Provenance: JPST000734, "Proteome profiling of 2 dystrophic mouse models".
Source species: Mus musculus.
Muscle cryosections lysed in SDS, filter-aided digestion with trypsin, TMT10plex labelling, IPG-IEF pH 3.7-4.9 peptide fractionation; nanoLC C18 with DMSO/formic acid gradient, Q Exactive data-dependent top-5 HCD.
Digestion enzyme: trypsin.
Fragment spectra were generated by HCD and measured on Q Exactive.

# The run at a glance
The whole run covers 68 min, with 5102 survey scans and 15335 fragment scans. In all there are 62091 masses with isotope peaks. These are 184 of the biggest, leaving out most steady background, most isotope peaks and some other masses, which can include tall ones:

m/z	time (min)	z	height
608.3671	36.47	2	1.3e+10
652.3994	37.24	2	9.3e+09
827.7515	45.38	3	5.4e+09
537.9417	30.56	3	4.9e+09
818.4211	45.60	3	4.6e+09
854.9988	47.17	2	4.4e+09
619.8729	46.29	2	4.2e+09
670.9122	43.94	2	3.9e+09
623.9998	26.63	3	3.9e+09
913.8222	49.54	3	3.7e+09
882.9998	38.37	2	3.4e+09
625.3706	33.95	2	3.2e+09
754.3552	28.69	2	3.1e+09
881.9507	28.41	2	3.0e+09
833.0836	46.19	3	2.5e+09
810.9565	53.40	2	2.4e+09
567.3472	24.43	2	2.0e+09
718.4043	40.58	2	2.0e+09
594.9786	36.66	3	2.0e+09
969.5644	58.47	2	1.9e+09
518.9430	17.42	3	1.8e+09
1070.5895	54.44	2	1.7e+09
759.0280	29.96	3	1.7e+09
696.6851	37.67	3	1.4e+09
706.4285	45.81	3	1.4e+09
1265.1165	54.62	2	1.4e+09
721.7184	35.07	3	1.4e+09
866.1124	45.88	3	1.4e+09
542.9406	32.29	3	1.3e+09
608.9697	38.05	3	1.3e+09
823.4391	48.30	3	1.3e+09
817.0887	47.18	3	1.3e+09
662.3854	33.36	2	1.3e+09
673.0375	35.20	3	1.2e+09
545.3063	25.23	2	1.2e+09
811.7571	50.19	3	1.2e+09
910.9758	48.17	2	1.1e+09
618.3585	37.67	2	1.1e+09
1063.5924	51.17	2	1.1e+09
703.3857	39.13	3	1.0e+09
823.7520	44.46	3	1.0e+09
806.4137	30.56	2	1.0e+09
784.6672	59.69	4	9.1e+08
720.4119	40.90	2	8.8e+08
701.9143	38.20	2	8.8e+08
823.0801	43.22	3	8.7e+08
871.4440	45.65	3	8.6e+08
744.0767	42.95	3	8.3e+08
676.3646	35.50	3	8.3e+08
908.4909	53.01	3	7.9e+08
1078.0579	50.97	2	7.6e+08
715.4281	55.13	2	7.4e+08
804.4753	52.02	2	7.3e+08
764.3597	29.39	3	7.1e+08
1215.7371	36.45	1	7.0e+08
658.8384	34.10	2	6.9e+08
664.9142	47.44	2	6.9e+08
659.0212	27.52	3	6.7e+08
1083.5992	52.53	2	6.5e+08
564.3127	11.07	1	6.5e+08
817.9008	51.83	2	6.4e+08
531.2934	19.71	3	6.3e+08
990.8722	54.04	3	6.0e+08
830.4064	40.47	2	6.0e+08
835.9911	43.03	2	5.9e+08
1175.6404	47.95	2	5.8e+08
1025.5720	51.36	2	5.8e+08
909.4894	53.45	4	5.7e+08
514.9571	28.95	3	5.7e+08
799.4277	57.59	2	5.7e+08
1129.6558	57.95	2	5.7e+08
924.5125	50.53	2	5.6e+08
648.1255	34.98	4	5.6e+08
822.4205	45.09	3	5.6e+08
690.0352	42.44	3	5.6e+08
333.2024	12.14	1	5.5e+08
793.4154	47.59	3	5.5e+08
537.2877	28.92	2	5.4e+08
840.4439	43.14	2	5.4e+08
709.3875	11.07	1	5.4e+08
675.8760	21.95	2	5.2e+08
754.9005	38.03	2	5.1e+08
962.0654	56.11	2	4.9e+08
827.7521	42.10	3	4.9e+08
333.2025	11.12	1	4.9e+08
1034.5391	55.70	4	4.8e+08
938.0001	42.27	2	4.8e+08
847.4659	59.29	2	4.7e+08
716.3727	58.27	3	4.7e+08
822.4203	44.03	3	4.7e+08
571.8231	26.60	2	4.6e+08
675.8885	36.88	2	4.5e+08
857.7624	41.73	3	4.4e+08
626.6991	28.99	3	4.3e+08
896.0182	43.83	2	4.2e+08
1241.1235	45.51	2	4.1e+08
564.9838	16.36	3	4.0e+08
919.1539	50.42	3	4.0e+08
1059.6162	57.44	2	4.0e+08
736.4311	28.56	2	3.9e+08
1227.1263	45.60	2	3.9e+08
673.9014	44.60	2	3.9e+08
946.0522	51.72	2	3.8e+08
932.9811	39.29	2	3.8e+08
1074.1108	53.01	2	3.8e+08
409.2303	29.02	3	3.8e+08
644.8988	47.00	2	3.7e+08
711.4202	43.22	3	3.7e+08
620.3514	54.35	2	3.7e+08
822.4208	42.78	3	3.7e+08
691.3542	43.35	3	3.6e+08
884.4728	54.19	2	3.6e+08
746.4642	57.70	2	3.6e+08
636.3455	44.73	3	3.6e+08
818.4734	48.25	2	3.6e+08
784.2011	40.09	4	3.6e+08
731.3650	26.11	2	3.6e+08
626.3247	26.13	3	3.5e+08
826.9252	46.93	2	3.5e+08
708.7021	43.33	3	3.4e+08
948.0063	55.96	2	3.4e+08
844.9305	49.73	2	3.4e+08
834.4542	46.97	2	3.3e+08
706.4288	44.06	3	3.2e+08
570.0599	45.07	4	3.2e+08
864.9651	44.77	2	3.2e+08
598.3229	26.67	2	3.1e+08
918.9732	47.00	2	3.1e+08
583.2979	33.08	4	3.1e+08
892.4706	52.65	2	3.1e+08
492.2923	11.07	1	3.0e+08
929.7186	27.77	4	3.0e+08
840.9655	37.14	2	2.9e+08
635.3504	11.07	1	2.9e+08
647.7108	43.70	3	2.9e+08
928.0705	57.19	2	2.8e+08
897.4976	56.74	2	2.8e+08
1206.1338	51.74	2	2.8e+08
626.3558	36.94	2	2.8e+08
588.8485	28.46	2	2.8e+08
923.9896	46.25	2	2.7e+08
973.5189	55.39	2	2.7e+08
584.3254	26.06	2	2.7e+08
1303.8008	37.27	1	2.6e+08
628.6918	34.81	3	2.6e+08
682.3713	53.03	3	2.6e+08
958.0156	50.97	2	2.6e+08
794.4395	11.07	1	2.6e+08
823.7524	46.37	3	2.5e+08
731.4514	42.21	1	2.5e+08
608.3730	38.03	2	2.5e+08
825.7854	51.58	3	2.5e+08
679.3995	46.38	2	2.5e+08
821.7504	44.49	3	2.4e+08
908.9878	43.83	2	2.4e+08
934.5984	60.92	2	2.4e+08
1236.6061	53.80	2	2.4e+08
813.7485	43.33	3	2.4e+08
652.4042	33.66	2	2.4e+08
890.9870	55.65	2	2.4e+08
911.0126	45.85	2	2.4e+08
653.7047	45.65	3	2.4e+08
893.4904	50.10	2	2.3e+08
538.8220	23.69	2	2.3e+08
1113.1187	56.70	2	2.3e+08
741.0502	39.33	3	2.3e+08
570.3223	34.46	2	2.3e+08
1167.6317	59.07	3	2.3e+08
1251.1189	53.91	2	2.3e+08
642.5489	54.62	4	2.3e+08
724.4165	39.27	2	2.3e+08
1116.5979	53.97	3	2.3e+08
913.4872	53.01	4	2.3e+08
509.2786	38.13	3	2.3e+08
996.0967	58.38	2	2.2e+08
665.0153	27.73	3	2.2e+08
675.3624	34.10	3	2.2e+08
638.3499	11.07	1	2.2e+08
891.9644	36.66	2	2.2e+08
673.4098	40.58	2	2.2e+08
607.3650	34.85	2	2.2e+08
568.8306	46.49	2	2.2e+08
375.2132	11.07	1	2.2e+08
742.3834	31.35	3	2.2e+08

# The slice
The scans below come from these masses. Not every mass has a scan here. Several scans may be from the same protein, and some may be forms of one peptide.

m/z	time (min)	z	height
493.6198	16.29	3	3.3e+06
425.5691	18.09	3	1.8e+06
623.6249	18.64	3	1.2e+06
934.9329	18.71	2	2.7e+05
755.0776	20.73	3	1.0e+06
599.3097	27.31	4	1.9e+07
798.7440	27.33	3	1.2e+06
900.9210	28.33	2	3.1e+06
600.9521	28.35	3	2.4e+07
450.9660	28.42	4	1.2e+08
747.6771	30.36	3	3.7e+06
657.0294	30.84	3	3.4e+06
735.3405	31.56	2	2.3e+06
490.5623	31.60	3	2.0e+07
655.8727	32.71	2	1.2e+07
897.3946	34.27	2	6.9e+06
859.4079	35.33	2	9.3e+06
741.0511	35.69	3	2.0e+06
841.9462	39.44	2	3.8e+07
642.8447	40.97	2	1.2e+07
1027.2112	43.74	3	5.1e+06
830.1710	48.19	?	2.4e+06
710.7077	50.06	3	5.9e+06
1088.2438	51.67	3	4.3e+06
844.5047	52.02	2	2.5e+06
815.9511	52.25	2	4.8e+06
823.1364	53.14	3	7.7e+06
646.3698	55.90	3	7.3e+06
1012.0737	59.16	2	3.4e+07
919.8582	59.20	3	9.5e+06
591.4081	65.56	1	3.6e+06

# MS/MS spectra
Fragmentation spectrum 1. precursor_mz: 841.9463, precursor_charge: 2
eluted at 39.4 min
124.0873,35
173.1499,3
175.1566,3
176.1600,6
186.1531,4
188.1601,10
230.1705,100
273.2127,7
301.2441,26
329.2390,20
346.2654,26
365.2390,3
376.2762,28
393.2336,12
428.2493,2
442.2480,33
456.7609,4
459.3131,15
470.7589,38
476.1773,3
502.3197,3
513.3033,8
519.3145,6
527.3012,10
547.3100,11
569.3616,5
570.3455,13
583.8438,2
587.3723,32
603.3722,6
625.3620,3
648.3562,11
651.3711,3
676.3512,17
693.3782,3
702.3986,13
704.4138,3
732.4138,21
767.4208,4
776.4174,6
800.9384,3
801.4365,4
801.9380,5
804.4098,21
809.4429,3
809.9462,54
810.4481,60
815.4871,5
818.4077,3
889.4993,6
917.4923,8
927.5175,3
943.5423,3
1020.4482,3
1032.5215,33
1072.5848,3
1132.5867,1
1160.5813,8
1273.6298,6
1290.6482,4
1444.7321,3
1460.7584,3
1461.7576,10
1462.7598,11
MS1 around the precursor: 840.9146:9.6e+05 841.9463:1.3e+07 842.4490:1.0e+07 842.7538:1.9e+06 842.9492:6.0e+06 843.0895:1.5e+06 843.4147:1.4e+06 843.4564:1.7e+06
Assigned peaks: tag ion at 230.1705; precursor-CH4SO(2+) M+1 at 810.4481; precursor-CH4SO(2+) at 809.9462; b6 at 1032.5215; y3-CH4SO at 587.3723; y1 at 376.2762; a1 at 301.2441; b4 at 804.4098; b1 at 329.2390; b3 at 676.3512; y2-CH4SO at 459.3131; y4-CH4SO at 702.3986; a3 at 648.3562; b2 at 547.3100; b7 at 1160.5813; b5 at 917.4923; a5 at 889.4993; a4 at 776.4174; a2 at 519.3145; y5-CH4SO at 815.4871; y8-CH4SO at 1290.6482; y6-CH4SO at 943.5423; internal-W[Dioxidation]EQ at 476.1773; y7-CH4SO at 1072.5848; y3 at 651.3711; a7 at 1132.5867
Candidate peptides:
  [TMT6plex]-VW[Dioxidation]EQIDQM[Oxidation]K[TMT6plex]	0.90

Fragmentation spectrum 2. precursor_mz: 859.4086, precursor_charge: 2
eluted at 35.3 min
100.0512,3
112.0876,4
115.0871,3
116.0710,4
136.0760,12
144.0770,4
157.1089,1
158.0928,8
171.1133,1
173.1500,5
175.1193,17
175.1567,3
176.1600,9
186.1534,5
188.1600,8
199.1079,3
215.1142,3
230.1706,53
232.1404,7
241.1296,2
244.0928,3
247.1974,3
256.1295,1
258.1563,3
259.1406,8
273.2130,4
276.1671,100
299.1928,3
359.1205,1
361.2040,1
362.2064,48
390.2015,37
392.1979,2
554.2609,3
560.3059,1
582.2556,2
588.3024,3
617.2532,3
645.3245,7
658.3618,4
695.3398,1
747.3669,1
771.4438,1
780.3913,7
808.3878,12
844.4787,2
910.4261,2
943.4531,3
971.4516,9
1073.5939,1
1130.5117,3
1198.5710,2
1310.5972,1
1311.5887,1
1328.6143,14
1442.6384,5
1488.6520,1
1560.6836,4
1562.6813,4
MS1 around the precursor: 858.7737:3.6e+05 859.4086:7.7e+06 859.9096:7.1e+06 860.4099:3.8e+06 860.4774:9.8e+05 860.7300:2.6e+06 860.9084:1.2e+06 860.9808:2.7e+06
Assigned peaks: y2 at 276.1671; tag ion at 230.1706; a1 at 362.2064; b1 at 390.2015; y1 at 175.1193; y11 at 1328.6143; immonium Y at 136.0760; b5 at 808.3878; b6 at 971.4516; y1-NH3 at 158.0928; y2-NH3 at 259.1406; a5 at 780.3913; b4 at 645.3245; b10 at 1442.6384; immonium R-NH3 at 112.0876; b3 at 588.3024; y9 at 1130.5117; internal-YYLN at 554.2609; y5-NH3 at 617.2532; internal-NE at 244.0928; a6 at 943.4531; internal-PT at 199.1079; y2-H2O at 258.1563; y7 at 910.4261; internal-PTGYY at 582.2556; b8 at 1198.5710; internal-PTG at 256.1295; y11-NH3 at 1311.5887; a3 at 560.3059; b9-NH3 at 1310.5972; internal-PT-CO at 171.1133; y1-H2O at 157.1089; y6 at 747.3669; internal-PTGYYL at 695.3398; internal-NED at 359.1205
Candidate peptides:
  [TMT6plex]-C[Carbamidomethyl]PTGYYLNEDTR	0.99

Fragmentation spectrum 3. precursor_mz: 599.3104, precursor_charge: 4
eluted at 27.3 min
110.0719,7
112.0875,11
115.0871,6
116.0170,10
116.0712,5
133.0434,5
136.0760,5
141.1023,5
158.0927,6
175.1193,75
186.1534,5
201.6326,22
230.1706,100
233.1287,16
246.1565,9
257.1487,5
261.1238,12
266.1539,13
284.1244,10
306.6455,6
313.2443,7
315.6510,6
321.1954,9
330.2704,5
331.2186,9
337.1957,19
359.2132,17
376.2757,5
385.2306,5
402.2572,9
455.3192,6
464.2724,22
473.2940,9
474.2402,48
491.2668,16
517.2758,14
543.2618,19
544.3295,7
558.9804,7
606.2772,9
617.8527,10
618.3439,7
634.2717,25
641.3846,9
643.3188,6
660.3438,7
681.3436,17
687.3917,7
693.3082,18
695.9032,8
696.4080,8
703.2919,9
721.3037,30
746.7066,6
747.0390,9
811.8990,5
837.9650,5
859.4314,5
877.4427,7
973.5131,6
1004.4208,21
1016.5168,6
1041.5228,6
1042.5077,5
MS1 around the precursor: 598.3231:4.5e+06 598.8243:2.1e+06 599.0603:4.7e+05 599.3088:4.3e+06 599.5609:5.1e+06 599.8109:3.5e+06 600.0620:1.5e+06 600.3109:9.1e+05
Assigned peaks: tag ion at 230.1706; y1 at 175.1193; b2 at 474.2402; b4 at 721.3037; b3 at 634.2717; y9(3+) at 464.2724; y3(2+) at 201.6326; b7 at 1004.4208; a4 at 693.3082; b8(2+) at 681.3436; b1 at 359.2132; internal-PY-CO at 233.1287; y8(2+) at 517.2758; y4(2+) at 266.1539; internal-PY at 261.1238; immonium R-NH3 at 112.0875; internal-PAD at 284.1244; a3 at 606.2772; y3 at 402.2572; b4-H2O at 703.2919; internal-DK[TMT6plex] at 473.2940; internal-PADK[TMT6plex] at 641.3846; y2 at 331.2186; y9(2+) M+1 at 696.4080; y9(2+) at 695.9032; internal-ADK[TMT6plex] at 544.3295; y5 at 660.3438; y9-NH3(2+) at 687.3917; y1-NH3 at 158.0927; y8-NH3 at 1016.5168; y5-NH3 at 643.3188; internal-K[TMT6plex]P at 455.3192; immonium C(cam) at 133.0434; b11-NH3(2+) at 859.4314; y4-H2O(2+) at 257.1487; immonium Y at 136.0760; y3-NH3 at 385.2306
Candidate peptides:
  [TMT6plex]-EDC[Carbamidomethyl]SPADK[TMT6plex]PYIEEARR	0.99

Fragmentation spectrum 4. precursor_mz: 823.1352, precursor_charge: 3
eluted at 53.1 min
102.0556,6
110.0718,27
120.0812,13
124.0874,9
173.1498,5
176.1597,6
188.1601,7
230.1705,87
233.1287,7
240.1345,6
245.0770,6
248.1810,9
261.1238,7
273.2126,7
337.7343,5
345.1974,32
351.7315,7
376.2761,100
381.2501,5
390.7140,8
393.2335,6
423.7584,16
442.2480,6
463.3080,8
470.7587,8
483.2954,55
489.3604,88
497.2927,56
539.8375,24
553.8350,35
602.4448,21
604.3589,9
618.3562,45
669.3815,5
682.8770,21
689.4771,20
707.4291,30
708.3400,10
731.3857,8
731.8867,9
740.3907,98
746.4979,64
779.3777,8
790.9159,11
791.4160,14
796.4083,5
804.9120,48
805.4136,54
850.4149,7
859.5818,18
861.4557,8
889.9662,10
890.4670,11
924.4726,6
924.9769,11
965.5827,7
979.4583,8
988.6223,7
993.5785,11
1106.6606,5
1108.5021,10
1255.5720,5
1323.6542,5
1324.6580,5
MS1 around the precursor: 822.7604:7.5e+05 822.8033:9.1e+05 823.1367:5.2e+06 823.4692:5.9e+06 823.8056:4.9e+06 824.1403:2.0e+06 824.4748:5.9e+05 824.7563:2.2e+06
Assigned peaks: y1 at 376.2761; b9(2+) at 740.3907; y2 at 489.3604; tag ion at 230.1705; y5 at 746.4979; b5(2+) at 497.2927; b10(2+) M+1 at 805.4136; b10(2+) at 804.9120; b7(2+) at 618.3562; b6(2+) at 553.8350; b1 at 345.1974; y3 at 602.4448; b8(2+) at 682.8770; y4 at 689.4771; y6 at 859.5818; b4(2+) at 423.7584; immonium F at 120.0812; b13-NH3(2+) at 924.9769; b12(2+) M+1 at 890.4670; b5 at 993.5785; b12(2+) at 889.9662; b9-H2O(2+) M+1 at 731.8867; b11(2+) at 861.4557; b9-H2O(2+) at 731.3857; b2(2+) at 351.7315; a5 at 965.5827; y7 at 988.6223; internal-ED at 245.0770; b13-H2O(2+) at 924.4726; immonium E at 102.0556; b6 at 1106.6606
Candidate peptides:
  [TMT6plex]-DK[TMT6plex]SGFIEEDELGSILK[TMT6plex]	0.99

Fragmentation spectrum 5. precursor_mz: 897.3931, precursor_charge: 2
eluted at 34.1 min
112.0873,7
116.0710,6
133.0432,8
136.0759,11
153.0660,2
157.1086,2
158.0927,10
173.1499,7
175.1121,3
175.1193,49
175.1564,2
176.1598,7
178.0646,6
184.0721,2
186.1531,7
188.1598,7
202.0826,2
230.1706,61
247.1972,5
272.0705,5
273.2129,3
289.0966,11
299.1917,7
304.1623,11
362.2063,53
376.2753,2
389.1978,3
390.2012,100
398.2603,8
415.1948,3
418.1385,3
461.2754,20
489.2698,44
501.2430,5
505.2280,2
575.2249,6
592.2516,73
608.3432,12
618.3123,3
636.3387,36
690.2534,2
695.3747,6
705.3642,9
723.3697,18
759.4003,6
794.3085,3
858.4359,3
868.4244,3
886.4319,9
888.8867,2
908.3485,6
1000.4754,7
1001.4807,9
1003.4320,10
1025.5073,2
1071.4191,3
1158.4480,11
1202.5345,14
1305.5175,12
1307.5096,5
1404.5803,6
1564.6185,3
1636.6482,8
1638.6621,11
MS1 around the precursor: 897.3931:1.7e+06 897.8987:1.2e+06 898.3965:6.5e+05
Assigned peaks: b1 at 390.2012; y4 at 592.2516; tag ion at 230.1706; a1 at 362.2063; y1 at 175.1193; b2 at 489.2698; b3 at 636.3387; a2 at 461.2754; b4 at 723.3697; b8 at 1202.5345; a3 at 608.3432; y10 at 1305.5175; y9 at 1158.4480; immonium Y at 136.0759; internal-C[Carbamidomethyl]Q at 289.0966; y2 at 304.1623; y1-NH3 at 158.0927; b4-H2O at 705.3642; b6 M+1 at 1001.4807; b5 at 886.4319; immonium C(cam) at 133.0432; b6 at 1000.4754; immonium R-NH3 at 112.0873; y4-NH3 at 575.2249; y7 at 908.3485; y11 at 1404.5803; a4 at 695.3747; a5 at 858.4359; y6 at 794.3085; y8 at 1071.4191; y3-NH3 at 415.1948; internal-C[Carbamidomethyl]QE at 418.1385; b5-H2O at 868.4244; precursor-NH3(2+) at 888.8867; y5-NH3 at 690.2534; internal-NS at 202.0826; internal-NS-H2O at 184.0721; y1-H2O at 157.1086
Candidate peptides:
  [TMT6plex]-C[Carbamidomethyl]VFSYNSDC[Carbamidomethyl]QER	0.99

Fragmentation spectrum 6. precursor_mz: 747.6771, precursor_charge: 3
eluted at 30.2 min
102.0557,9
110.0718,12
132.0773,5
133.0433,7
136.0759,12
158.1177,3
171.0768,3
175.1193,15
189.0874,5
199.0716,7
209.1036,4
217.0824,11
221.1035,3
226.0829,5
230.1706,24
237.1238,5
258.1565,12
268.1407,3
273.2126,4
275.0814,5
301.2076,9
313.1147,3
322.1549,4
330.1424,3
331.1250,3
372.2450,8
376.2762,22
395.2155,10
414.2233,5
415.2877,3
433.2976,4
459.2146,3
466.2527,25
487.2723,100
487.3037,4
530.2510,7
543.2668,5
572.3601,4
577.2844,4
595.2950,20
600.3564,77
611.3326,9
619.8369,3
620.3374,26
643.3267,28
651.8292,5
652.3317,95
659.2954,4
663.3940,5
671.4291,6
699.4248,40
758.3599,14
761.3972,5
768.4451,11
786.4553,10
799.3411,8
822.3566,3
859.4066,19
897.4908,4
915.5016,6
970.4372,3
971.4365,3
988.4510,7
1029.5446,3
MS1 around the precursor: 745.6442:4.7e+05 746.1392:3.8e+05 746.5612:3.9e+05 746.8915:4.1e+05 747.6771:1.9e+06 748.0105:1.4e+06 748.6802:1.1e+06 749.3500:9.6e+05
Assigned peaks: b3 at 487.2723; b4 at 600.3564; b5 at 699.4248; y4-CH4SO at 466.2527; tag ion at 230.1706; y5-CH4SO at 595.2950; y7-CH4SO at 859.4066; y1 at 175.1193; y6-CH4SO at 758.3599; immonium Y at 136.0759; immonium H at 110.0718; y2-CH4SO at 258.1565; b6-H2O at 768.4451; internal-SE at 217.0824; b6 at 786.4553; y3-CH4SO at 395.2155; b1 at 301.2076; immonium E at 102.0557; b2 at 372.2450; immonium C(cam) at 133.0433; y8-CH4SO at 988.4510; y4 at 530.2510; internal-SE-H2O at 199.0716; b7 at 915.5016; a5 at 671.4291; internal-SE-CO at 189.0874; internal-NC[Carbamidomethyl] at 275.0814; b7-H2O at 897.4908; a1 at 273.2126; internal-AH at 209.1036; a4 at 572.3601; y5 at 659.2954; y2 at 322.1549; y3 at 459.2146; internal-SEN-H2O at 313.1147; y6 at 822.3566; b8 at 1029.5446; internal-SEN at 331.1250
Candidate peptides:
  [TMT6plex]-AADLVSENC[Carbamidomethyl]ETYEAHM[Oxidation]R	0.99

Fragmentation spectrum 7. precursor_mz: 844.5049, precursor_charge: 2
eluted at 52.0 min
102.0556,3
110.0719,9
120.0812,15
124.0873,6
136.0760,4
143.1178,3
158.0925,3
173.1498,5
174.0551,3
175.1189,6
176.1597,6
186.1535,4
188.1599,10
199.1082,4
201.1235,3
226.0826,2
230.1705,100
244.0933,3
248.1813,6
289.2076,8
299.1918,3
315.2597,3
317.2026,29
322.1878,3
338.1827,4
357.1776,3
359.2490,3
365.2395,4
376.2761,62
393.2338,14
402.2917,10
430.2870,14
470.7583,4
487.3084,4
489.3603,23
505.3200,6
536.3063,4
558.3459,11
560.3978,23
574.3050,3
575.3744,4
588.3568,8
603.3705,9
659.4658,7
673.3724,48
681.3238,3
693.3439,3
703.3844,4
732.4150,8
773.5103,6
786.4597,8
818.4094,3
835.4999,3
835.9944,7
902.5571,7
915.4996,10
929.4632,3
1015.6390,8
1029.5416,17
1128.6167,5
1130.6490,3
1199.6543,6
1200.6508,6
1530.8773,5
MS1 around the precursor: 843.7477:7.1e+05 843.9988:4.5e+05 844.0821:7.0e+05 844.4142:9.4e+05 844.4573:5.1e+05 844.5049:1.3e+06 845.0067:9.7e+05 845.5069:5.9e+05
Assigned peaks: tag ion at 230.1705; y1 at 376.2761; b4 at 673.3724; b1 at 317.2026; y3 at 560.3978; y2 at 489.3603; b7 at 1029.5416; b2 at 430.2870; b3 at 558.3459; b6 at 915.4996; a2 at 402.2917; a1 at 289.2076; b5 at 786.4597; y7 at 1015.6390; y6 at 902.5571; precursor-NH3(2+) at 835.9944; y4 at 659.4658; y5 at 773.5103; b9 M+1 at 1200.6508; b9 at 1199.6543; b8 at 1128.6167; internal-IQD at 357.1776; immonium E at 102.0556; precursor-H2O(2+) at 835.4999; internal-QD at 244.0933; y1-NH3 at 359.2490
Candidate peptides:
  [TMT6plex]-SIQDIENVALK[TMT6plex]	0.99

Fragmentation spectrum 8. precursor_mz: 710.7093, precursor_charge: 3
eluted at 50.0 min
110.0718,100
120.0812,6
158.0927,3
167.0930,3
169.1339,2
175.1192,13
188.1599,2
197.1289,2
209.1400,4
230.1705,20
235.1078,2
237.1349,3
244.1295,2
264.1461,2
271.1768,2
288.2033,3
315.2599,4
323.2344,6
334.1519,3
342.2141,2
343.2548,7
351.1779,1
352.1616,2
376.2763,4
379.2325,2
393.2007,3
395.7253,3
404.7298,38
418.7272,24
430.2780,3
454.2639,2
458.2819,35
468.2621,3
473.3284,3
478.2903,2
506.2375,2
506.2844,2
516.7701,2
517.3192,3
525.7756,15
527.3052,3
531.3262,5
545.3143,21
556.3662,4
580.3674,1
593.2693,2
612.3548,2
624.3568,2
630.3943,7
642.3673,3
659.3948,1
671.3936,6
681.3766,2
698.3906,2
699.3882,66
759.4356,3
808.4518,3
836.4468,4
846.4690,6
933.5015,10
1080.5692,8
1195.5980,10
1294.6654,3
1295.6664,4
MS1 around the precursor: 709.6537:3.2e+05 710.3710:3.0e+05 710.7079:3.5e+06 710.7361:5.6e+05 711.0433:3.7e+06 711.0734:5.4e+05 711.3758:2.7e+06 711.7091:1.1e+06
Assigned peaks: immonium H at 110.0718; b5 at 699.3882; b2 at 458.2819; b6(2+) at 418.7272; b3 at 545.3143; tag ion at 230.1705; b8(2+) at 525.7756; y1 at 175.1192; y11 at 1195.5980; y9 at 933.5015; y10 at 1080.5692; b1 at 343.2548; y6 at 630.3943; y8 at 846.4690; a5 at 671.3936; immonium F at 120.0812; y5 at 531.3262; b6 at 836.4468; a1 at 315.2599; y12 M+1 at 1295.6664; internal-HV-CO at 209.1400; b7(2+) at 468.2621; y12 at 1294.6654; a3 at 517.3192; b3-H2O at 527.3052; y7 at 759.4356; internal-HV at 237.1349; b4 at 642.3673; y2 at 288.2033; a6 at 808.4518; y1-NH3 at 158.0927; y4 at 430.2780; y2-NH3 at 271.1768; internal-FS at 235.1078; b4-H2O at 624.3568; internal-TAA at 244.1295; b5-H2O at 681.3766; internal-PGHVD at 506.2375; internal-HVD at 352.1616; b8-H2O(2+) at 516.7701; y3-NH3 at 342.2141
Candidate peptides:
  [TMT6plex]-IDSPGHVDFSSEVTAALR	0.99

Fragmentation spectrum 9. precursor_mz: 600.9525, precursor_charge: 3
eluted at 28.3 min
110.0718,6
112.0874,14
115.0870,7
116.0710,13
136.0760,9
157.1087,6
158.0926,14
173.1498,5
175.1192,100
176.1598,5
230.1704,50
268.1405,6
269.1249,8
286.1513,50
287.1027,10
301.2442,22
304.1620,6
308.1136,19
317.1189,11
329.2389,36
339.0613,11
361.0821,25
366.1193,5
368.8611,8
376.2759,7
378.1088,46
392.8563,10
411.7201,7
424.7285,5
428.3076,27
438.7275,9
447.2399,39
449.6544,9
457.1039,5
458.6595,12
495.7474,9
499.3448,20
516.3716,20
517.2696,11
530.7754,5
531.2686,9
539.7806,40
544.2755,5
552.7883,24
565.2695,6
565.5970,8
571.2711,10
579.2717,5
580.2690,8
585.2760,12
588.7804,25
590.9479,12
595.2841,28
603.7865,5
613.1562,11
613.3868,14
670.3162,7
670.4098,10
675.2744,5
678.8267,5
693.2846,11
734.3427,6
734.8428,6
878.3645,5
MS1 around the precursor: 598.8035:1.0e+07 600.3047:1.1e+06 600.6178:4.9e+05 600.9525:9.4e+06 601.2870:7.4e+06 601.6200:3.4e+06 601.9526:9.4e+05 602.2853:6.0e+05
Assigned peaks: y1 at 175.1192; y2-H2O at 286.1513; tag ion at 230.1704; b1 at 329.2389; y4 at 595.2841; b2 at 428.3076; a1 at 301.2442; b3 at 499.3448; b4 at 613.3868; y1-NH3 at 158.0926; immonium R-NH3 at 112.0874; y7-NH3(2+) at 458.6595; internal-NAD[Cation:Ca] at 339.0613; immonium Y at 136.0760; y1-H2O at 157.1087; y2 at 304.1620; y5-NH3(2+) at 366.1193
Candidate peptides:
  [TMT6plex]-VVANSPANADYQER, carrying a calcium ion in place of two protons (+37.947 Da) at an undetermined site	0.90

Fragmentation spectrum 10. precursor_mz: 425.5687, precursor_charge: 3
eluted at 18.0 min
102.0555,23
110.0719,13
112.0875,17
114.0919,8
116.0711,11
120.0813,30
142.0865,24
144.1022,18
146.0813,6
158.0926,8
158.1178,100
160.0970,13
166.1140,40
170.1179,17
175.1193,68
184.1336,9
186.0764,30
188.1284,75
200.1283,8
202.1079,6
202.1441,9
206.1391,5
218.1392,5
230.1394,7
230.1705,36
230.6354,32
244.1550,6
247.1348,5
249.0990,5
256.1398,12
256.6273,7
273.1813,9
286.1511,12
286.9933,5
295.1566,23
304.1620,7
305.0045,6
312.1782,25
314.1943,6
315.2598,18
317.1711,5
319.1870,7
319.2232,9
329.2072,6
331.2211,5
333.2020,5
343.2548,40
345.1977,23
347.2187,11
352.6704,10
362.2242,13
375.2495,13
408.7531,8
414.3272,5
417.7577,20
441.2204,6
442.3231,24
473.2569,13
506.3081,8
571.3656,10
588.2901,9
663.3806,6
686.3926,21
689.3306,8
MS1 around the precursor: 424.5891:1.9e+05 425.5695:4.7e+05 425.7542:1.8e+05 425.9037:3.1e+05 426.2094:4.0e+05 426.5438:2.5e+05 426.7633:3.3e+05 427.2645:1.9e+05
Assigned peaks: y1 at 175.1193; b1 at 343.2548; y2(2+) at 166.1140; tag ion at 230.1705; y3(2+) at 230.6354; b2 at 442.3231; immonium E at 102.0555; y4(2+) at 295.1566; b4 at 686.3926; a1 at 315.2598; immonium R-NH3 at 112.0875; y4-H2O(2+) at 286.1511; b3 at 571.3656; y5(2+) at 352.6704; y1-NH3 at 158.0926; y2-NH3 at 314.1943; y2 at 331.2211; a2 at 414.3272
Candidate peptides:
  [TMT6plex]-LVEDEERR	0.99

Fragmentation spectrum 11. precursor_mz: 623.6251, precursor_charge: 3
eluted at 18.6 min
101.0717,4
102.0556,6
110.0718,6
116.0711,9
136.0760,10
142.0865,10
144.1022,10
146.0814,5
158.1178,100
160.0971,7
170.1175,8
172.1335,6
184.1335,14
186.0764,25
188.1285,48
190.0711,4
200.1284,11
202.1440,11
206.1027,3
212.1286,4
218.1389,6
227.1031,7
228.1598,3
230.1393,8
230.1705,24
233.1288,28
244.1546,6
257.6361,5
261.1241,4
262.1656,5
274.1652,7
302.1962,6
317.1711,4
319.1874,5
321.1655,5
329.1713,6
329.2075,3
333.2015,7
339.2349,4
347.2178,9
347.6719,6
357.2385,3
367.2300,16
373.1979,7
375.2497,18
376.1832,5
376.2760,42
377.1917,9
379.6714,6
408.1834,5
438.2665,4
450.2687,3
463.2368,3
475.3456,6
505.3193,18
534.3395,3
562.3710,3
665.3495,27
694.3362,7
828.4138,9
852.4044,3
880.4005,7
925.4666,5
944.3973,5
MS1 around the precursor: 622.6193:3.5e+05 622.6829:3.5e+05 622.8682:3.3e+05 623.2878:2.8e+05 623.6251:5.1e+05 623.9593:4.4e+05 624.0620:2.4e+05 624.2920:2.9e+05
Assigned peaks: y1 at 376.2760; y3 at 665.3495; tag ion at 230.1705; y2 at 505.3193; b1 at 367.2300; immonium Y at 136.0760; y4 at 828.4138; b4-CH4SO at 694.3362; b6-CH4SO at 880.4005; y2-H2O(2+) at 244.1546; immonium H at 110.0718; b4(2+) at 379.6714; immonium E at 102.0556; b6 at 944.3973; y5 at 925.4666; b5(2+) at 408.1834; b2(2+) at 257.6361; a1 at 339.2349; b2-CH4SO at 450.2687; y5(2+) at 463.2368
Candidate peptides:
  [TMT6plex]-HM[Oxidation]EDGEPYC[Carbamidomethyl]EK[TMT6plex]	0.99

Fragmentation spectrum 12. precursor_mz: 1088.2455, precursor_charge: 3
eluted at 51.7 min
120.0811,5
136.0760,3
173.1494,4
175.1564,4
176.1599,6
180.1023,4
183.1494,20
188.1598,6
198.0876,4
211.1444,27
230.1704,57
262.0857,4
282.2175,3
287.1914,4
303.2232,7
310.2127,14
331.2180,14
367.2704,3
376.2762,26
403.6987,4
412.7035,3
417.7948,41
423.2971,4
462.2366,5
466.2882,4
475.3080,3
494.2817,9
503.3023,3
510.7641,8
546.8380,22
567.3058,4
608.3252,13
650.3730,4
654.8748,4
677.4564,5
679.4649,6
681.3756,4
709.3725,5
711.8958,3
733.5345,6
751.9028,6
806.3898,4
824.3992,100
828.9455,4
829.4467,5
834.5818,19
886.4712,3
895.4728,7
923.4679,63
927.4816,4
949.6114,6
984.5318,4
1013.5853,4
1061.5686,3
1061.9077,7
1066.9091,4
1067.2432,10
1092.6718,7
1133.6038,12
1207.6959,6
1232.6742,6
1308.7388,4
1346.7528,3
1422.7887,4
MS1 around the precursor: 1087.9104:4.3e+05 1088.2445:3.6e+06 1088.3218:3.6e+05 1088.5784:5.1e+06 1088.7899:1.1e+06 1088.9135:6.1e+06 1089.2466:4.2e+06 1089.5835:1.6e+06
Assigned peaks: b5 at 824.3992; b6 at 923.4679; tag ion at 230.1704; y3(2+) at 417.7948; internal-PL at 211.1444; y1 at 376.2762; y5(2+) at 546.8380; internal-PL-CO at 183.1494; y3 at 834.5818; b1 at 331.2180; internal-VPL at 310.2127; b3 at 608.3252; b8 at 1133.6038; precursor-CH4SO(3+) M+1 at 1067.2432; b2 at 494.2817; a1 at 303.2232; y5 at 1092.6718; a6 at 895.4728; b9 at 1232.6742; y2 at 733.5345; y4 at 949.6114; y6 at 1207.6959; b4 at 709.3725; immonium F at 120.0811; y10(2+) M+1 at 829.4467; y8 at 1422.7887; b5-H2O at 806.3898; y7 at 1308.7388; internal-PLVL at 423.2971; precursor-CH4SO(3+) at 1066.9091; a4 at 681.3756; internal-M[Oxidation]N at 262.0857; y7(2+) at 654.8748; a2 at 466.2882; y10(2+) at 828.9455; y4(2+) at 475.3080; immonium Y at 136.0760; y8(2+) at 711.8958; y2(2+) at 367.2704
Candidate peptides:
  [TMT6plex]-TYNTDVPLVLM[Oxidation]NSFNTDE[Methyl]DTK[TMT6plex]K[TMT6plex]	0.90

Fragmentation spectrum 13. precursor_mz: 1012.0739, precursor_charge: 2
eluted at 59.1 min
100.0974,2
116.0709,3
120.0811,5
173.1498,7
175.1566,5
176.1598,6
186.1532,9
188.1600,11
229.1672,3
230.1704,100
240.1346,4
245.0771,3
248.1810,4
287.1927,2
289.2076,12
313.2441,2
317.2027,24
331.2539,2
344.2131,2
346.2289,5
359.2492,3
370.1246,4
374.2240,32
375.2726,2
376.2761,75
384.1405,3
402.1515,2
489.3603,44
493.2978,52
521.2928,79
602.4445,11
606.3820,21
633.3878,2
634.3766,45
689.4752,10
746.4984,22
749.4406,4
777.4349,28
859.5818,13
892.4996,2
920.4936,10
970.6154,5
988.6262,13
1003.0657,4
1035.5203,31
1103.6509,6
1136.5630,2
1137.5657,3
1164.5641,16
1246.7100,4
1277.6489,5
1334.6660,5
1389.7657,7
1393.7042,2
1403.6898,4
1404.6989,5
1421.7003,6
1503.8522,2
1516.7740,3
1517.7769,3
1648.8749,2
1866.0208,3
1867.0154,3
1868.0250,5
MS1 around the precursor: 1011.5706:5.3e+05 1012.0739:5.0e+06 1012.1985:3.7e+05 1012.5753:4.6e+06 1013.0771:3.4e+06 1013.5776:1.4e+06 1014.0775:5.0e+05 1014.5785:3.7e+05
Against scan 4, the neutral mass is about 444.25 Da lighter. Shared peaks include that scan's y1, y2, y3, y4, y5, y6 and y7.
Assigned peaks: tag ion at 230.1704; b3 at 521.2928; y1 at 376.2761; a3 at 493.2978; b4 at 634.3766; y2 at 489.3603; b2 at 374.2240; b7 at 1035.5203; b5 at 777.4349; b1 at 317.2027; y5 at 746.4984; a4 at 606.3820; b8 at 1164.5641; y7 at 988.6262; y6 at 859.5818; a1 at 289.2076; y3 at 602.4445; b6 at 920.4936; y4 at 689.4752; y10 at 1389.7657; y8 at 1103.6509; b11 at 1421.7003; y7-H2O at 970.6154; a2 at 346.2289; b9 at 1277.6489; b10 at 1334.6660; b11-H2O M+1 at 1404.6989; immonium F at 120.0811; b11-H2O at 1403.6898; precursor-H2O(2+) at 1003.0657; y9 at 1246.7100; a5 at 749.4406; y1-NH3 at 359.2492; internal-DE at 245.0771; a8 M+1 at 1137.5657; b12-H2O M+1 at 1517.7769; b12-H2O at 1516.7740; internal-E[Methyl]E[Methyl]D-H2O at 384.1405; a8 at 1136.5630; a11 at 1393.7042; internal-E[Methyl]E[Methyl]D at 402.1515; a6 at 892.4996
Candidate peptides:
  [TMT6plex]-SGFIE[Methyl]E[Methyl]DELGSILK[TMT6plex]	0.90

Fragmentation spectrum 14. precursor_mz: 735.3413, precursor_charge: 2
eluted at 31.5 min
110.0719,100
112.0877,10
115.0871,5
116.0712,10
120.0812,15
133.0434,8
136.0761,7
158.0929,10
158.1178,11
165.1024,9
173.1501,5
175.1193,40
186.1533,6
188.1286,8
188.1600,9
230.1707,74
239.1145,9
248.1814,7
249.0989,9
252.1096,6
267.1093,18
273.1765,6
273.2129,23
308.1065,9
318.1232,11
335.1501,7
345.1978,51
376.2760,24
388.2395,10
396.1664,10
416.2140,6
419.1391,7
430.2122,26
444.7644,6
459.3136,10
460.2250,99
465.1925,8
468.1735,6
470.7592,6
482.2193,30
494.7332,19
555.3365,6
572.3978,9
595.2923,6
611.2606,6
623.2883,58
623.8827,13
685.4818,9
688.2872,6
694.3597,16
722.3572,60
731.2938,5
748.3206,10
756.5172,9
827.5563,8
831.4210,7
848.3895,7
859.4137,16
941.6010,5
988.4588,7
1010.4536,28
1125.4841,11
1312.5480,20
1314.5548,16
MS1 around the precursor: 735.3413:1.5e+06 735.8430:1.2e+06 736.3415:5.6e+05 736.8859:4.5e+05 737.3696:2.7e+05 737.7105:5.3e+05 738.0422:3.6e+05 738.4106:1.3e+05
Assigned peaks: immonium H at 110.0719; b2 at 460.2250; tag ion at 230.1707; b4 at 722.3572; b3 at 623.2883; b1 at 345.1978; y1 at 175.1193; y3 at 482.2193; y7 at 1010.4536; b5(2+) at 430.2122; b6(2+) at 494.7332; internal-HE at 267.1093; a4 at 694.3597; b5 at 859.4137; immonium F at 120.0812; y2-NH3 at 318.1232; y8 at 1125.4841; y5 at 748.3206; immonium R-NH3 at 112.0877; y1-NH3 at 158.0929; internal-FC[Carbamidomethyl] at 308.1065; internal-HE-H2O at 249.0989; internal-HE-CO at 239.1145; y3-NH3 at 465.1925; immonium C(cam) at 133.0434; a5 at 831.4210; y2 at 335.1501; b6 at 988.4588; immonium Y at 136.0761; y4 at 611.2606; a3 at 595.2923; y5-NH3 at 731.2938
Candidate peptides:
  [TMT6plex]-DDYVHEFC[Carbamidomethyl]R	0.99

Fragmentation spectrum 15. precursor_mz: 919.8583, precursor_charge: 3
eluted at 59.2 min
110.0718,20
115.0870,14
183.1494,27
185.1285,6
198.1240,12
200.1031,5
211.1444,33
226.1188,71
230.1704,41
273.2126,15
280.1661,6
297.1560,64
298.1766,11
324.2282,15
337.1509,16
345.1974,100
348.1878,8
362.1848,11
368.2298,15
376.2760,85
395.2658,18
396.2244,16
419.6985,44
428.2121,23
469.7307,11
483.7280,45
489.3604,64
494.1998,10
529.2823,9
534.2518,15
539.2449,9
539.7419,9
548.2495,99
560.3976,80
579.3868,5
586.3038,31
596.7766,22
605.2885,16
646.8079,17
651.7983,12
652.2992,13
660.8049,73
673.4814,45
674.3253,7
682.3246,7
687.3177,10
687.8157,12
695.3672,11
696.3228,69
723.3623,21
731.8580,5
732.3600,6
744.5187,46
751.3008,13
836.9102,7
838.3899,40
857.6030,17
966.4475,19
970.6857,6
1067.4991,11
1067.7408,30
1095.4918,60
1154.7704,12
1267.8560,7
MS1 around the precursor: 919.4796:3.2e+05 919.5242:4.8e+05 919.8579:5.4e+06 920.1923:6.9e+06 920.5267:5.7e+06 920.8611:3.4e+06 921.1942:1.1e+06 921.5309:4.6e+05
Assigned peaks: b1 at 345.1974; b8(2+) at 548.2495; y1 at 376.2760; y3 at 560.3976; b10(2+) at 660.8049; internal-PQ at 226.1188; b11(2+) at 696.3228; internal-PQA at 297.1560; y2 at 489.3604; b8 at 1095.4918; y5 at 744.5187; b7(2+) at 483.7280; y4 at 673.4814; b6(2+) at 419.6985; tag ion at 230.1704; b6 at 838.3899; internal-PL at 211.1444; b4 at 586.3038; y8 at 1067.7408; internal-PL-CO at 183.1494; b9(2+) at 596.7766; b5 at 723.3623; immonium H at 110.0718; b7 at 966.4475; internal-PLIA at 395.2658; y6 at 857.6030; internal-PQAV at 396.2244; internal-PLI at 324.2282; b10-H2O(2+) M+1 at 652.2992; b11-NH3(2+) at 687.8157; internal-PQ-CO at 198.1240; b10-H2O(2+) at 651.7983; y9 at 1154.7704; internal-LSP at 298.1766; a8 at 1067.4991; a5 at 695.3672; b5(2+) at 362.1848; internal-PSGHD at 494.1998; b11-H2O(2+) at 687.3177; b8-H2O(2+) M+1 at 539.7419; b3 at 529.2823; b8-H2O(2+) at 539.2449; b14-H2O(2+) at 836.9102; y10 at 1267.8560; internal-IA at 185.1285; y7 at 970.6857; internal-LSP-H2O at 280.1661; internal-QA at 200.1031; internal-PLIAIA at 579.3868
Candidate peptides:
  [TMT6plex]-DPSGHDQEPQAVLSPLIAIALK[TMT6plex]	0.99

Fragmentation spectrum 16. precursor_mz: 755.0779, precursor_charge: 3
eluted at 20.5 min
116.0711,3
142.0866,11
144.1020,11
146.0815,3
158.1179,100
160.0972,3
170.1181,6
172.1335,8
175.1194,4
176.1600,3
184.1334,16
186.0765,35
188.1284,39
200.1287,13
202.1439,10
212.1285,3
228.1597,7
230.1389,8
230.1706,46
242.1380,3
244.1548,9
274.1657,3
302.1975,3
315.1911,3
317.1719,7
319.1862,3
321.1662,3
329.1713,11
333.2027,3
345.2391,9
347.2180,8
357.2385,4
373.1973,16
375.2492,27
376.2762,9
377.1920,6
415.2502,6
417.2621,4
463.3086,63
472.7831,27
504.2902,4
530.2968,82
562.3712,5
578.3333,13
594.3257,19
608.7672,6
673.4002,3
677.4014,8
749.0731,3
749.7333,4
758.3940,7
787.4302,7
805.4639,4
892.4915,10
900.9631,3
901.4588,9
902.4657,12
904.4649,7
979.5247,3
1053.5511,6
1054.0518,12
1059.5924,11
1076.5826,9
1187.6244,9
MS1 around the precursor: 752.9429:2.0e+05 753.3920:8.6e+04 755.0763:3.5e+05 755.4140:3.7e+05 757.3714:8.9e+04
Assigned peaks: b6(2+) at 530.2968; y2 at 463.3086; tag ion at 230.1706; b5(2+) at 472.7831; b7(2+) at 594.3257; y3 at 578.3333; b6 at 1059.5924; y7 at 892.4915; y9 at 1076.5826; y1 at 376.2762; y4 at 677.4014; b11(2+) at 758.3940; b2 at 415.2502; y6 at 805.4639; b14(2+) at 900.9631; precursor-H2O(3+) at 749.0731; y8 at 979.5247
Candidate peptides:
  [TMT6plex]-GQGK[TMT6plex]DDQPSSGAVDSK[TMT6plex]	0.99

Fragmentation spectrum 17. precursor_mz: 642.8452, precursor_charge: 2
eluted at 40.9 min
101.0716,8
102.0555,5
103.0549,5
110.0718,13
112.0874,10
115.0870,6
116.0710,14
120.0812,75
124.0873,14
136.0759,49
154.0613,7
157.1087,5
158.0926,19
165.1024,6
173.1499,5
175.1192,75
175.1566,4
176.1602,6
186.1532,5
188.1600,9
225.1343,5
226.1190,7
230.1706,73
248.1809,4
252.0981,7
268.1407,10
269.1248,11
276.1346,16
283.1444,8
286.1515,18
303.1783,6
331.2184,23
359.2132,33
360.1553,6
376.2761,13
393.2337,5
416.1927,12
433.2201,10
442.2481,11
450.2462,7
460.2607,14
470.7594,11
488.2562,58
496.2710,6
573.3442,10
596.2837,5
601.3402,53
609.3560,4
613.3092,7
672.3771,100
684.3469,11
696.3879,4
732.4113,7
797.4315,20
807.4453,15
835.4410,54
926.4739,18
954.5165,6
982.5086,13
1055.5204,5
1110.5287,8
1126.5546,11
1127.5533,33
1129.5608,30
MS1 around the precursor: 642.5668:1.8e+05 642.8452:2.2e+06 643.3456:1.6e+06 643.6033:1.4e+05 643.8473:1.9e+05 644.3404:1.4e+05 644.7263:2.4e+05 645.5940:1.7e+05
Assigned peaks: b4 at 672.3771; immonium F at 120.0812; y1 at 175.1192; tag ion at 230.1706; b2 at 488.2562; b5 at 835.4410; b3 at 601.3402; immonium Y at 136.0759; b1 at 359.2132; a1 at 331.2184; y6 at 797.4315; y1-NH3 at 158.0926; y7 at 926.4739; y2-NH3 at 286.1515; internal-FQ at 276.1346; a5 at 807.4453; a2 at 460.2607; b6 at 982.5086; y5 at 684.3469; immonium R-NH3 at 112.0874; y3-NH3 at 433.2201; a3 at 573.3442; immonium Q at 101.0716; y4 at 613.3092; y3 at 450.2462; a6 at 954.5165; y2 at 303.1783; y4-NH3 at 596.2837; immonium E at 102.0555; y1-H2O at 157.1087
Candidate peptides:
  [TMT6plex]-EELAYFQR	0.99

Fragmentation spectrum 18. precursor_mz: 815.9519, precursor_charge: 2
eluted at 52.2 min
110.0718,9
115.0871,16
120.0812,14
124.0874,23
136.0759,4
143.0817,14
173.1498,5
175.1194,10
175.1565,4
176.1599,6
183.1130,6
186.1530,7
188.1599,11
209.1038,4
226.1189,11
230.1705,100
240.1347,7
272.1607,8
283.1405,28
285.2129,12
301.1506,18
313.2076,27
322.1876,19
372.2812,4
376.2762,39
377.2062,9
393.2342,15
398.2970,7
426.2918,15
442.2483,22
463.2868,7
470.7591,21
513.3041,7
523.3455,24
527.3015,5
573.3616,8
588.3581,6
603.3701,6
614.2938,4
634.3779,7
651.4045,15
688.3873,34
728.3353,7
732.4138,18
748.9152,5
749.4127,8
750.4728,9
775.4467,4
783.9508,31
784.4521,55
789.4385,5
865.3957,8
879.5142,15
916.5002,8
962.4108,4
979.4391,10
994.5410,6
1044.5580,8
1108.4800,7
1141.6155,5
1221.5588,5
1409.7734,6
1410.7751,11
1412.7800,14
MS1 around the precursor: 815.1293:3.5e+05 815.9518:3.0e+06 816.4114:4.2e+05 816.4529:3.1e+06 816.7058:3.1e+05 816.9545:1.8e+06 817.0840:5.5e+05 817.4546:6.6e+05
Assigned peaks: tag ion at 230.1705; precursor-CH4SO(2+) M+1 at 784.4521; y1 at 376.2762; b4-CH4SO at 688.3873; precursor-CH4SO(2+) at 783.9508; y2 at 523.3455; b2-CH4SO at 426.2918; y3 at 651.4045; y5 at 879.5142; immonium F at 120.0812; y4 at 750.4728; b1 at 377.2062; b7-CH4SO at 1044.5580; b3-CH4SO at 573.3616; b6-CH4SO at 916.5002; y3-NH3 at 634.3779; y6 at 994.5410; y7 at 1141.6155
Candidate peptides:
  [TMT6plex]-M[Oxidation]LFDEVQFK[TMT6plex]	0.99

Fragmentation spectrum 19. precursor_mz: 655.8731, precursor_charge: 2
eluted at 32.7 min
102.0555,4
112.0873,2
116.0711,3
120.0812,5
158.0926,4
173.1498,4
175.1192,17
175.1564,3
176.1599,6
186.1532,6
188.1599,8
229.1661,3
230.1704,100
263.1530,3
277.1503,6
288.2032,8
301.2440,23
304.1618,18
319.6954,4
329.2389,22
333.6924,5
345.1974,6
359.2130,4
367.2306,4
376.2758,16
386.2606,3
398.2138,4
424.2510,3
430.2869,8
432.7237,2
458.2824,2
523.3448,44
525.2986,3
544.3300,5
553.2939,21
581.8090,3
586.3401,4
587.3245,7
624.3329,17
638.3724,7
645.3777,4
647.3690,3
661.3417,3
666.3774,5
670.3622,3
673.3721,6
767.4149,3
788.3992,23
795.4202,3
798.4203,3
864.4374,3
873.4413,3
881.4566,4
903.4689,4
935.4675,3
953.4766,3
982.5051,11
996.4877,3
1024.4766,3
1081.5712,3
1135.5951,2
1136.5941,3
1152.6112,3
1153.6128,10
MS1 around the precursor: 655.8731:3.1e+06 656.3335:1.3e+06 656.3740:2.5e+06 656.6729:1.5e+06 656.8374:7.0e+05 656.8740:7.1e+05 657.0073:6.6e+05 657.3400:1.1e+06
Assigned peaks: tag ion at 230.1704; y2 at 523.3448; b5 at 788.3992; a1 at 301.2440; b1 at 329.2389; y1 at 376.2758; y6 at 982.5051; b2 at 430.2869; y3 at 638.3724; b4 at 673.3721; b3 at 544.3300; immonium F at 120.0812; y5 at 881.4566; a4 at 645.3777; immonium E at 102.0555; b6 at 935.4675; y5-NH3 at 864.4374; y4 at 767.4149; y5-NH3(2+) at 432.7237
Candidate peptides:
  [TMT6plex]-VTNEDFK[TMT6plex]	0.99
Apparently also in the isolation window: [TMT6plex]-HGEIESNVNLQVDER (3+), giving y1 at 175.1192; y2 at 304.1618; b2 at 424.2510; b3 at 553.2939; b4 at 666.3774; b5 at 795.4202; y7 at 873.4413

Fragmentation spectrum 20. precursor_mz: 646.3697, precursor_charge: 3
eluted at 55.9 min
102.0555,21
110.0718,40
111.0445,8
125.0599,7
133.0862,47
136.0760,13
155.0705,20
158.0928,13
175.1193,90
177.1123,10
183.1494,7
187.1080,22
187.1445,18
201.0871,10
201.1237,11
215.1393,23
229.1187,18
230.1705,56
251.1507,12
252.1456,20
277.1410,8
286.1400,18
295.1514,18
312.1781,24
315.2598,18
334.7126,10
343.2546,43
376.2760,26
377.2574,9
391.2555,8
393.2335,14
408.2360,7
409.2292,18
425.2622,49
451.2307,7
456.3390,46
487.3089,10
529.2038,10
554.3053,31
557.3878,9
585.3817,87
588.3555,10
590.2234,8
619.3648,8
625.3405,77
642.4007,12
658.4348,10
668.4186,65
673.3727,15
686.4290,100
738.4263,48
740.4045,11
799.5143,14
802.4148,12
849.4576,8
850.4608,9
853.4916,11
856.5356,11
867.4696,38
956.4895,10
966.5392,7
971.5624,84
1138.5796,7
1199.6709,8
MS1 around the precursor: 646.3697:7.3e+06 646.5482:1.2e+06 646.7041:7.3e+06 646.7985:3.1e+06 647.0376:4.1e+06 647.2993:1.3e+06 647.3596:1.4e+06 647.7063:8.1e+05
Assigned peaks: b4 at 686.4290; y1 at 175.1193; b3 at 585.3817; b7 at 971.5624; y5 at 625.3405; b4-H2O at 668.4186; tag ion at 230.1705; y3 at 425.2622; y6 at 738.4263; b2 at 456.3390; b1 at 343.2546; immonium H at 110.0718; y7 at 867.4696; y4 at 554.3053; y2 at 312.1781; internal-TL at 215.1393; immonium E at 102.0555; internal-VE at 229.1187; y2-NH3 at 295.1514; a1 at 315.2598; internal-LGD at 286.1400; internal-TL-CO at 187.1445; b5 at 799.5143; y1-NH3 at 158.0928; internal-LH at 251.1507; internal-VE-CO at 201.1237; b6 at 856.5356; a4 at 658.4348; internal-AE at 201.0871; y7-H2O M+1 at 850.4608; a3 at 557.3878; y7-H2O at 849.4576; b9 at 1199.6709; y3-NH3 at 408.2360; y8 at 966.5392; y10 at 1138.5796; internal-AELH at 451.2307
Candidate peptides:
  [TMT6plex]-LLETLGDVEIAELHR	0.99

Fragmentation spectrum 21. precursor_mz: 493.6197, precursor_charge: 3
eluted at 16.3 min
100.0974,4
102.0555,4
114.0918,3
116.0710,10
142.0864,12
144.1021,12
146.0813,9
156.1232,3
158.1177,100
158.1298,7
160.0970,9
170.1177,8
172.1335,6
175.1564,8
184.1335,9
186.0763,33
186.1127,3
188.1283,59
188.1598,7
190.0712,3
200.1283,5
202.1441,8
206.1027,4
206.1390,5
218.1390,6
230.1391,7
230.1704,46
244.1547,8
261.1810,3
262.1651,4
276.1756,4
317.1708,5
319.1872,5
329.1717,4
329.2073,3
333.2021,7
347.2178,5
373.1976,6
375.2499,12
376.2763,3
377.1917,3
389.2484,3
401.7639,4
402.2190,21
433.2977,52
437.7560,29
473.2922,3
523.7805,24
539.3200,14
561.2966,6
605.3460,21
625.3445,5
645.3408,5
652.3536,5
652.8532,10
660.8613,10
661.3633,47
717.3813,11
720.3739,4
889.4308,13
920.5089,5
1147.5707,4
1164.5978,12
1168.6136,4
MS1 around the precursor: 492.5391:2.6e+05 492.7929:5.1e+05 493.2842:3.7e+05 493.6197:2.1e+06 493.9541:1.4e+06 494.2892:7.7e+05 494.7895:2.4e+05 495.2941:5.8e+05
Assigned peaks: y2 at 433.2977; tag ion at 230.1704; b4(2+) at 437.7560; b6(2+) at 523.7805; b2 at 402.2190; y4 at 605.3460; y6(2+) at 539.3200; internal-DK[TMT6plex]DG at 645.3408; y5 at 720.3739; y1 at 376.2763
Candidate peptides:
  [TMT6plex]-GDK[TMT6plex]DGDGK[TMT6plex]	0.99

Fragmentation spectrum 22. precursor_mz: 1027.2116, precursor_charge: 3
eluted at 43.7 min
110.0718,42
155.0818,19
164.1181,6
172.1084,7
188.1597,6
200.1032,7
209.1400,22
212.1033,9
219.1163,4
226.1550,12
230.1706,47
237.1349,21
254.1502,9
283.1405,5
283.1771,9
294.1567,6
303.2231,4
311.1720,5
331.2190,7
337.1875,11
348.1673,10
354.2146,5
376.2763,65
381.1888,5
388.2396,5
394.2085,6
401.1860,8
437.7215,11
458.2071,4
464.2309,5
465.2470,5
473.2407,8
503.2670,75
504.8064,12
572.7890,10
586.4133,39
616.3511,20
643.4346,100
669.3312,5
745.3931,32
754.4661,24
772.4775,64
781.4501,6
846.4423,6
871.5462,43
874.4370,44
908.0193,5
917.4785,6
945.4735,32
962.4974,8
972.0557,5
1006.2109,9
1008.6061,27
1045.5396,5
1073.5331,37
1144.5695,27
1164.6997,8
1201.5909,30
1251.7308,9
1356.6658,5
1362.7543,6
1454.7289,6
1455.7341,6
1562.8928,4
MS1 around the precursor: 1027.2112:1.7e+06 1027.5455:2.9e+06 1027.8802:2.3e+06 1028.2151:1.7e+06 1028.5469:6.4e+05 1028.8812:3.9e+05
Assigned peaks: y4 at 643.4346; b3 at 503.2670; y1 at 376.2763; y5 at 772.4775; tag ion at 230.1706; b6 at 874.4370; y6 at 871.5462; immonium H at 110.0718; y3 at 586.4133; b8 at 1073.5331; b7 at 945.4735; b5 at 745.3931; b10 at 1201.5909; y7 at 1008.6061; b9 at 1144.5695; y5-H2O at 754.4661; internal-VH-CO at 209.1400; internal-VH at 237.1349; b4 at 616.3511; internal-GP at 155.0818; y7(2+) at 504.8064; internal-GPG at 212.1033; y10 at 1251.7308; internal-PGV at 254.1502; internal-PGVM[Oxidation] at 401.1860; y9 at 1164.6997; b1 at 331.2190; internal-AQ at 200.1032; internal-AQ-CO at 172.1084; a6 at 846.4423; b13 M+1 at 1455.7341; b13 at 1454.7289; internal-GVH at 294.1567; a7 at 917.4785; y11-NH3 at 1362.7543; a8 at 1045.5396; internal-AGPG at 283.1405; internal-SGVH at 381.1888; b2 at 388.2396; internal-GPGV at 311.1720; internal-VHVE at 465.2470; a1 at 303.2231
Candidate peptides:
  [TMT6plex]-TGDLEEAQAGPGVM[Oxidation]VQSGVHVEGPLK[TMT6plex]	0.99

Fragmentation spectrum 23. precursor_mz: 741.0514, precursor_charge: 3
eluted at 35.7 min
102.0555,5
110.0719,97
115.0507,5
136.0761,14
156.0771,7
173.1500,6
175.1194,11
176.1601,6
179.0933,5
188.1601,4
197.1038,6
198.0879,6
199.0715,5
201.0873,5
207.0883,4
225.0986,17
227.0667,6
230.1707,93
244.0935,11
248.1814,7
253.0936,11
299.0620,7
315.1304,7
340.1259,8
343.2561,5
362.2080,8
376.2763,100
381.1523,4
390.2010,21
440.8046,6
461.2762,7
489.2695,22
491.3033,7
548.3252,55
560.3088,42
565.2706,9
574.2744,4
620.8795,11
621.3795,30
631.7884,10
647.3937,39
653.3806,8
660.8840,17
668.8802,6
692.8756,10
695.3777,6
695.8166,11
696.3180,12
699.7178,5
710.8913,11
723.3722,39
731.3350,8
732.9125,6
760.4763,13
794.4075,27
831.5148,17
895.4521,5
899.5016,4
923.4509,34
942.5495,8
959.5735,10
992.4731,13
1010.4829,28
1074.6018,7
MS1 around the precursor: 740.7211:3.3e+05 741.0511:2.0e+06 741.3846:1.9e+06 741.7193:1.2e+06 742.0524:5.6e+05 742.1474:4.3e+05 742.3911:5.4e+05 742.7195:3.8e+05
Assigned peaks: y1 at 376.2763; immonium H at 110.0719; tag ion at 230.1707; y3 at 548.3252; b3 at 560.3088; b4 at 723.3722; y4 at 647.3937; b6 at 923.4509; b7 at 1010.4829; b5 at 794.4075; b2 at 489.2695; b1 at 390.2010; internal-SH at 225.0986; y6 at 831.5148; immonium Y at 136.0761; y5 at 760.4763; b7-H2O at 992.4731; b10(2+) M+1 at 696.3180; internal-DQ at 244.0935; b10(2+) at 695.8166; internal-HD at 253.0936; y7 at 959.5735; b9(2+) at 631.7884; b8-H2O(2+) at 565.2706; b11(2+) at 731.3350; y7-NH3 at 942.5495; internal-SHD at 340.1259; a1 at 362.2080; y2 at 491.3033; a2 at 461.2762; y8 at 1074.6018; internal-DQA at 315.1304; a4 at 695.3777; internal-SH-CO at 197.1038; a6 at 895.4521; immonium E at 102.0555; internal-AE at 201.0873; b8(2+) at 574.2744; internal-SH-H2O at 207.0883; internal-HDQ at 381.1523
Candidate peptides:
  [TMT6plex]-C[Carbamidomethyl]VAYAESHDQALVGDK[TMT6plex]	0.99

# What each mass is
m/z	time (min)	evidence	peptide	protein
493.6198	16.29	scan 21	[TMT6plex]-GDK[TMT6plex]DGDGK[TMT6plex]	Pvalb
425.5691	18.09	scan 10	[TMT6plex]-LVEDEERR	Dync1h1
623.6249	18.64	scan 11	[TMT6plex]-HM[Oxidation]EDGEPYC[Carbamidomethyl]EK[TMT6plex]	Ldb3 (or a close relative)
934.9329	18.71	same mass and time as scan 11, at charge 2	[TMT6plex]-HM[Oxidation]EDGEPYC[Carbamidomethyl]EK[TMT6plex]	Ldb3 (or a close relative)
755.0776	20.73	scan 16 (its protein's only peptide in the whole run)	[TMT6plex]-GQGK[TMT6plex]DDQPSSGAVDSK[TMT6plex]	Arhgap18 (rests on one peptide)
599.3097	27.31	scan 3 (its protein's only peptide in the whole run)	[TMT6plex]-EDC[Carbamidomethyl]SPADK[TMT6plex]PYIEEARR	Cmbl (rests on one peptide)
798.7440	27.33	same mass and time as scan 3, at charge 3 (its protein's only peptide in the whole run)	[TMT6plex]-EDC[Carbamidomethyl]SPADK[TMT6plex]PYIEEARR	Cmbl (rests on one peptide)
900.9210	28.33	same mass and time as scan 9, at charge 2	[TMT6plex]-VVANSPANADYQER with a calcium ion in place of two protons (+37.947 Da); the site is not settled	Ldb3 (or a close relative)
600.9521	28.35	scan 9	[TMT6plex]-VVANSPANADYQER and a calcium ion in place of two protons (+37.947 Da), position not fixed by the fragments	Ldb3 (or a close relative)
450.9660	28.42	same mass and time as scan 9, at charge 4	[TMT6plex]-VVANSPANADYQER with a calcium ion in place of two protons (+37.947 Da); the site is not settled	Ldb3 (or a close relative)
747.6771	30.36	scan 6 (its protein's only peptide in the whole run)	[TMT6plex]-AADLVSENC[Carbamidomethyl]ETYEAHM[Oxidation]R	Scly (rests on one peptide)
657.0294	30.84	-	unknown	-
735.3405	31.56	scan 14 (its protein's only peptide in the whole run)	[TMT6plex]-DDYVHEFC[Carbamidomethyl]R	Nae1 (rests on one peptide)
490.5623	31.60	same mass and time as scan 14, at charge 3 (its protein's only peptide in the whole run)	[TMT6plex]-DDYVHEFC[Carbamidomethyl]R	Nae1 (rests on one peptide)
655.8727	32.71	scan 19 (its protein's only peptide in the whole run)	[TMT6plex]-VTNEDFK[TMT6plex]	Psmc1 (rests on one peptide)
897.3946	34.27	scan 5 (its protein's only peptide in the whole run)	[TMT6plex]-C[Carbamidomethyl]VFSYNSDC[Carbamidomethyl]QER	Cyp4f39 (rests on one peptide)
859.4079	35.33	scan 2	[TMT6plex]-C[Carbamidomethyl]PTGYYLNEDTR	Fbn1
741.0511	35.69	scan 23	[TMT6plex]-C[Carbamidomethyl]VAYAESHDQALVGDK[TMT6plex]	Gbe1
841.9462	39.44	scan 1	[TMT6plex]-VW[Dioxidation]EQIDQM[Oxidation]K[TMT6plex]	Dync1h1
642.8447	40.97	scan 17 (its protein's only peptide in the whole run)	[TMT6plex]-EELAYFQR	Rilp (rests on one peptide)
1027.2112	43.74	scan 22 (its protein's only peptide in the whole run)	[TMT6plex]-TGDLEEAQAGPGVM[Oxidation]VQSGVHVEGPLK[TMT6plex]	Abcd1 (rests on one peptide)
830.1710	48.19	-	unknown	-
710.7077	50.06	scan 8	[TMT6plex]-IDSPGHVDFSSEVTAALR	Eef2
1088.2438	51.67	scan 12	[TMT6plex]-TYNTDVPLVLM[Oxidation]NSFNTDE[Methyl]DTK[TMT6plex]K[TMT6plex]	Ugp2
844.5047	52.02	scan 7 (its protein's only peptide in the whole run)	[TMT6plex]-SIQDIENVALK[TMT6plex]	Calcrl (rests on one peptide)
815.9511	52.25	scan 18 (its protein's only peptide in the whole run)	[TMT6plex]-M[Oxidation]LFDEVQFK[TMT6plex]	Syne1 (rests on one peptide)
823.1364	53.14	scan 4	[TMT6plex]-DK[TMT6plex]SGFIEEDELGSILK[TMT6plex]	Pvalb
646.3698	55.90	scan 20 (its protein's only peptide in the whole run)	[TMT6plex]-LLETLGDVEIAELHR	Pdgfrb (rests on one peptide)
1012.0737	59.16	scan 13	[TMT6plex]-SGFIE[Methyl]E[Methyl]DELGSILK[TMT6plex]	Pvalb
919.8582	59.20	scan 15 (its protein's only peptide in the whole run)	[TMT6plex]-DPSGHDQEPQAVLSPLIAIALK[TMT6plex]	Pgm5 (rests on one peptide)
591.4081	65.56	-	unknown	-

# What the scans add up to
- Scans 1 and 10: 2 peptides of Cytoplasmic dynein 1 heavy chain 1 (Dync1h1, Q9JHU4). These scans cover residues 1337-1345 and 2835-2842 of its 4644 residues.
- Scans 4, 13 and 21: 3 peptides of Parvalbumin alpha (Pvalb, P32848). These scans cover residues 54-69 and 90-97 of its 110 residues.
- Scans 9 and 11: 2 peptides of Isoform 2 of LIM domain-binding protein 3 (Ldb3, Q9JKS4-2). These scans cover residues 108-121 and 606-616 of its 684 residues. Each could also come from a close relative.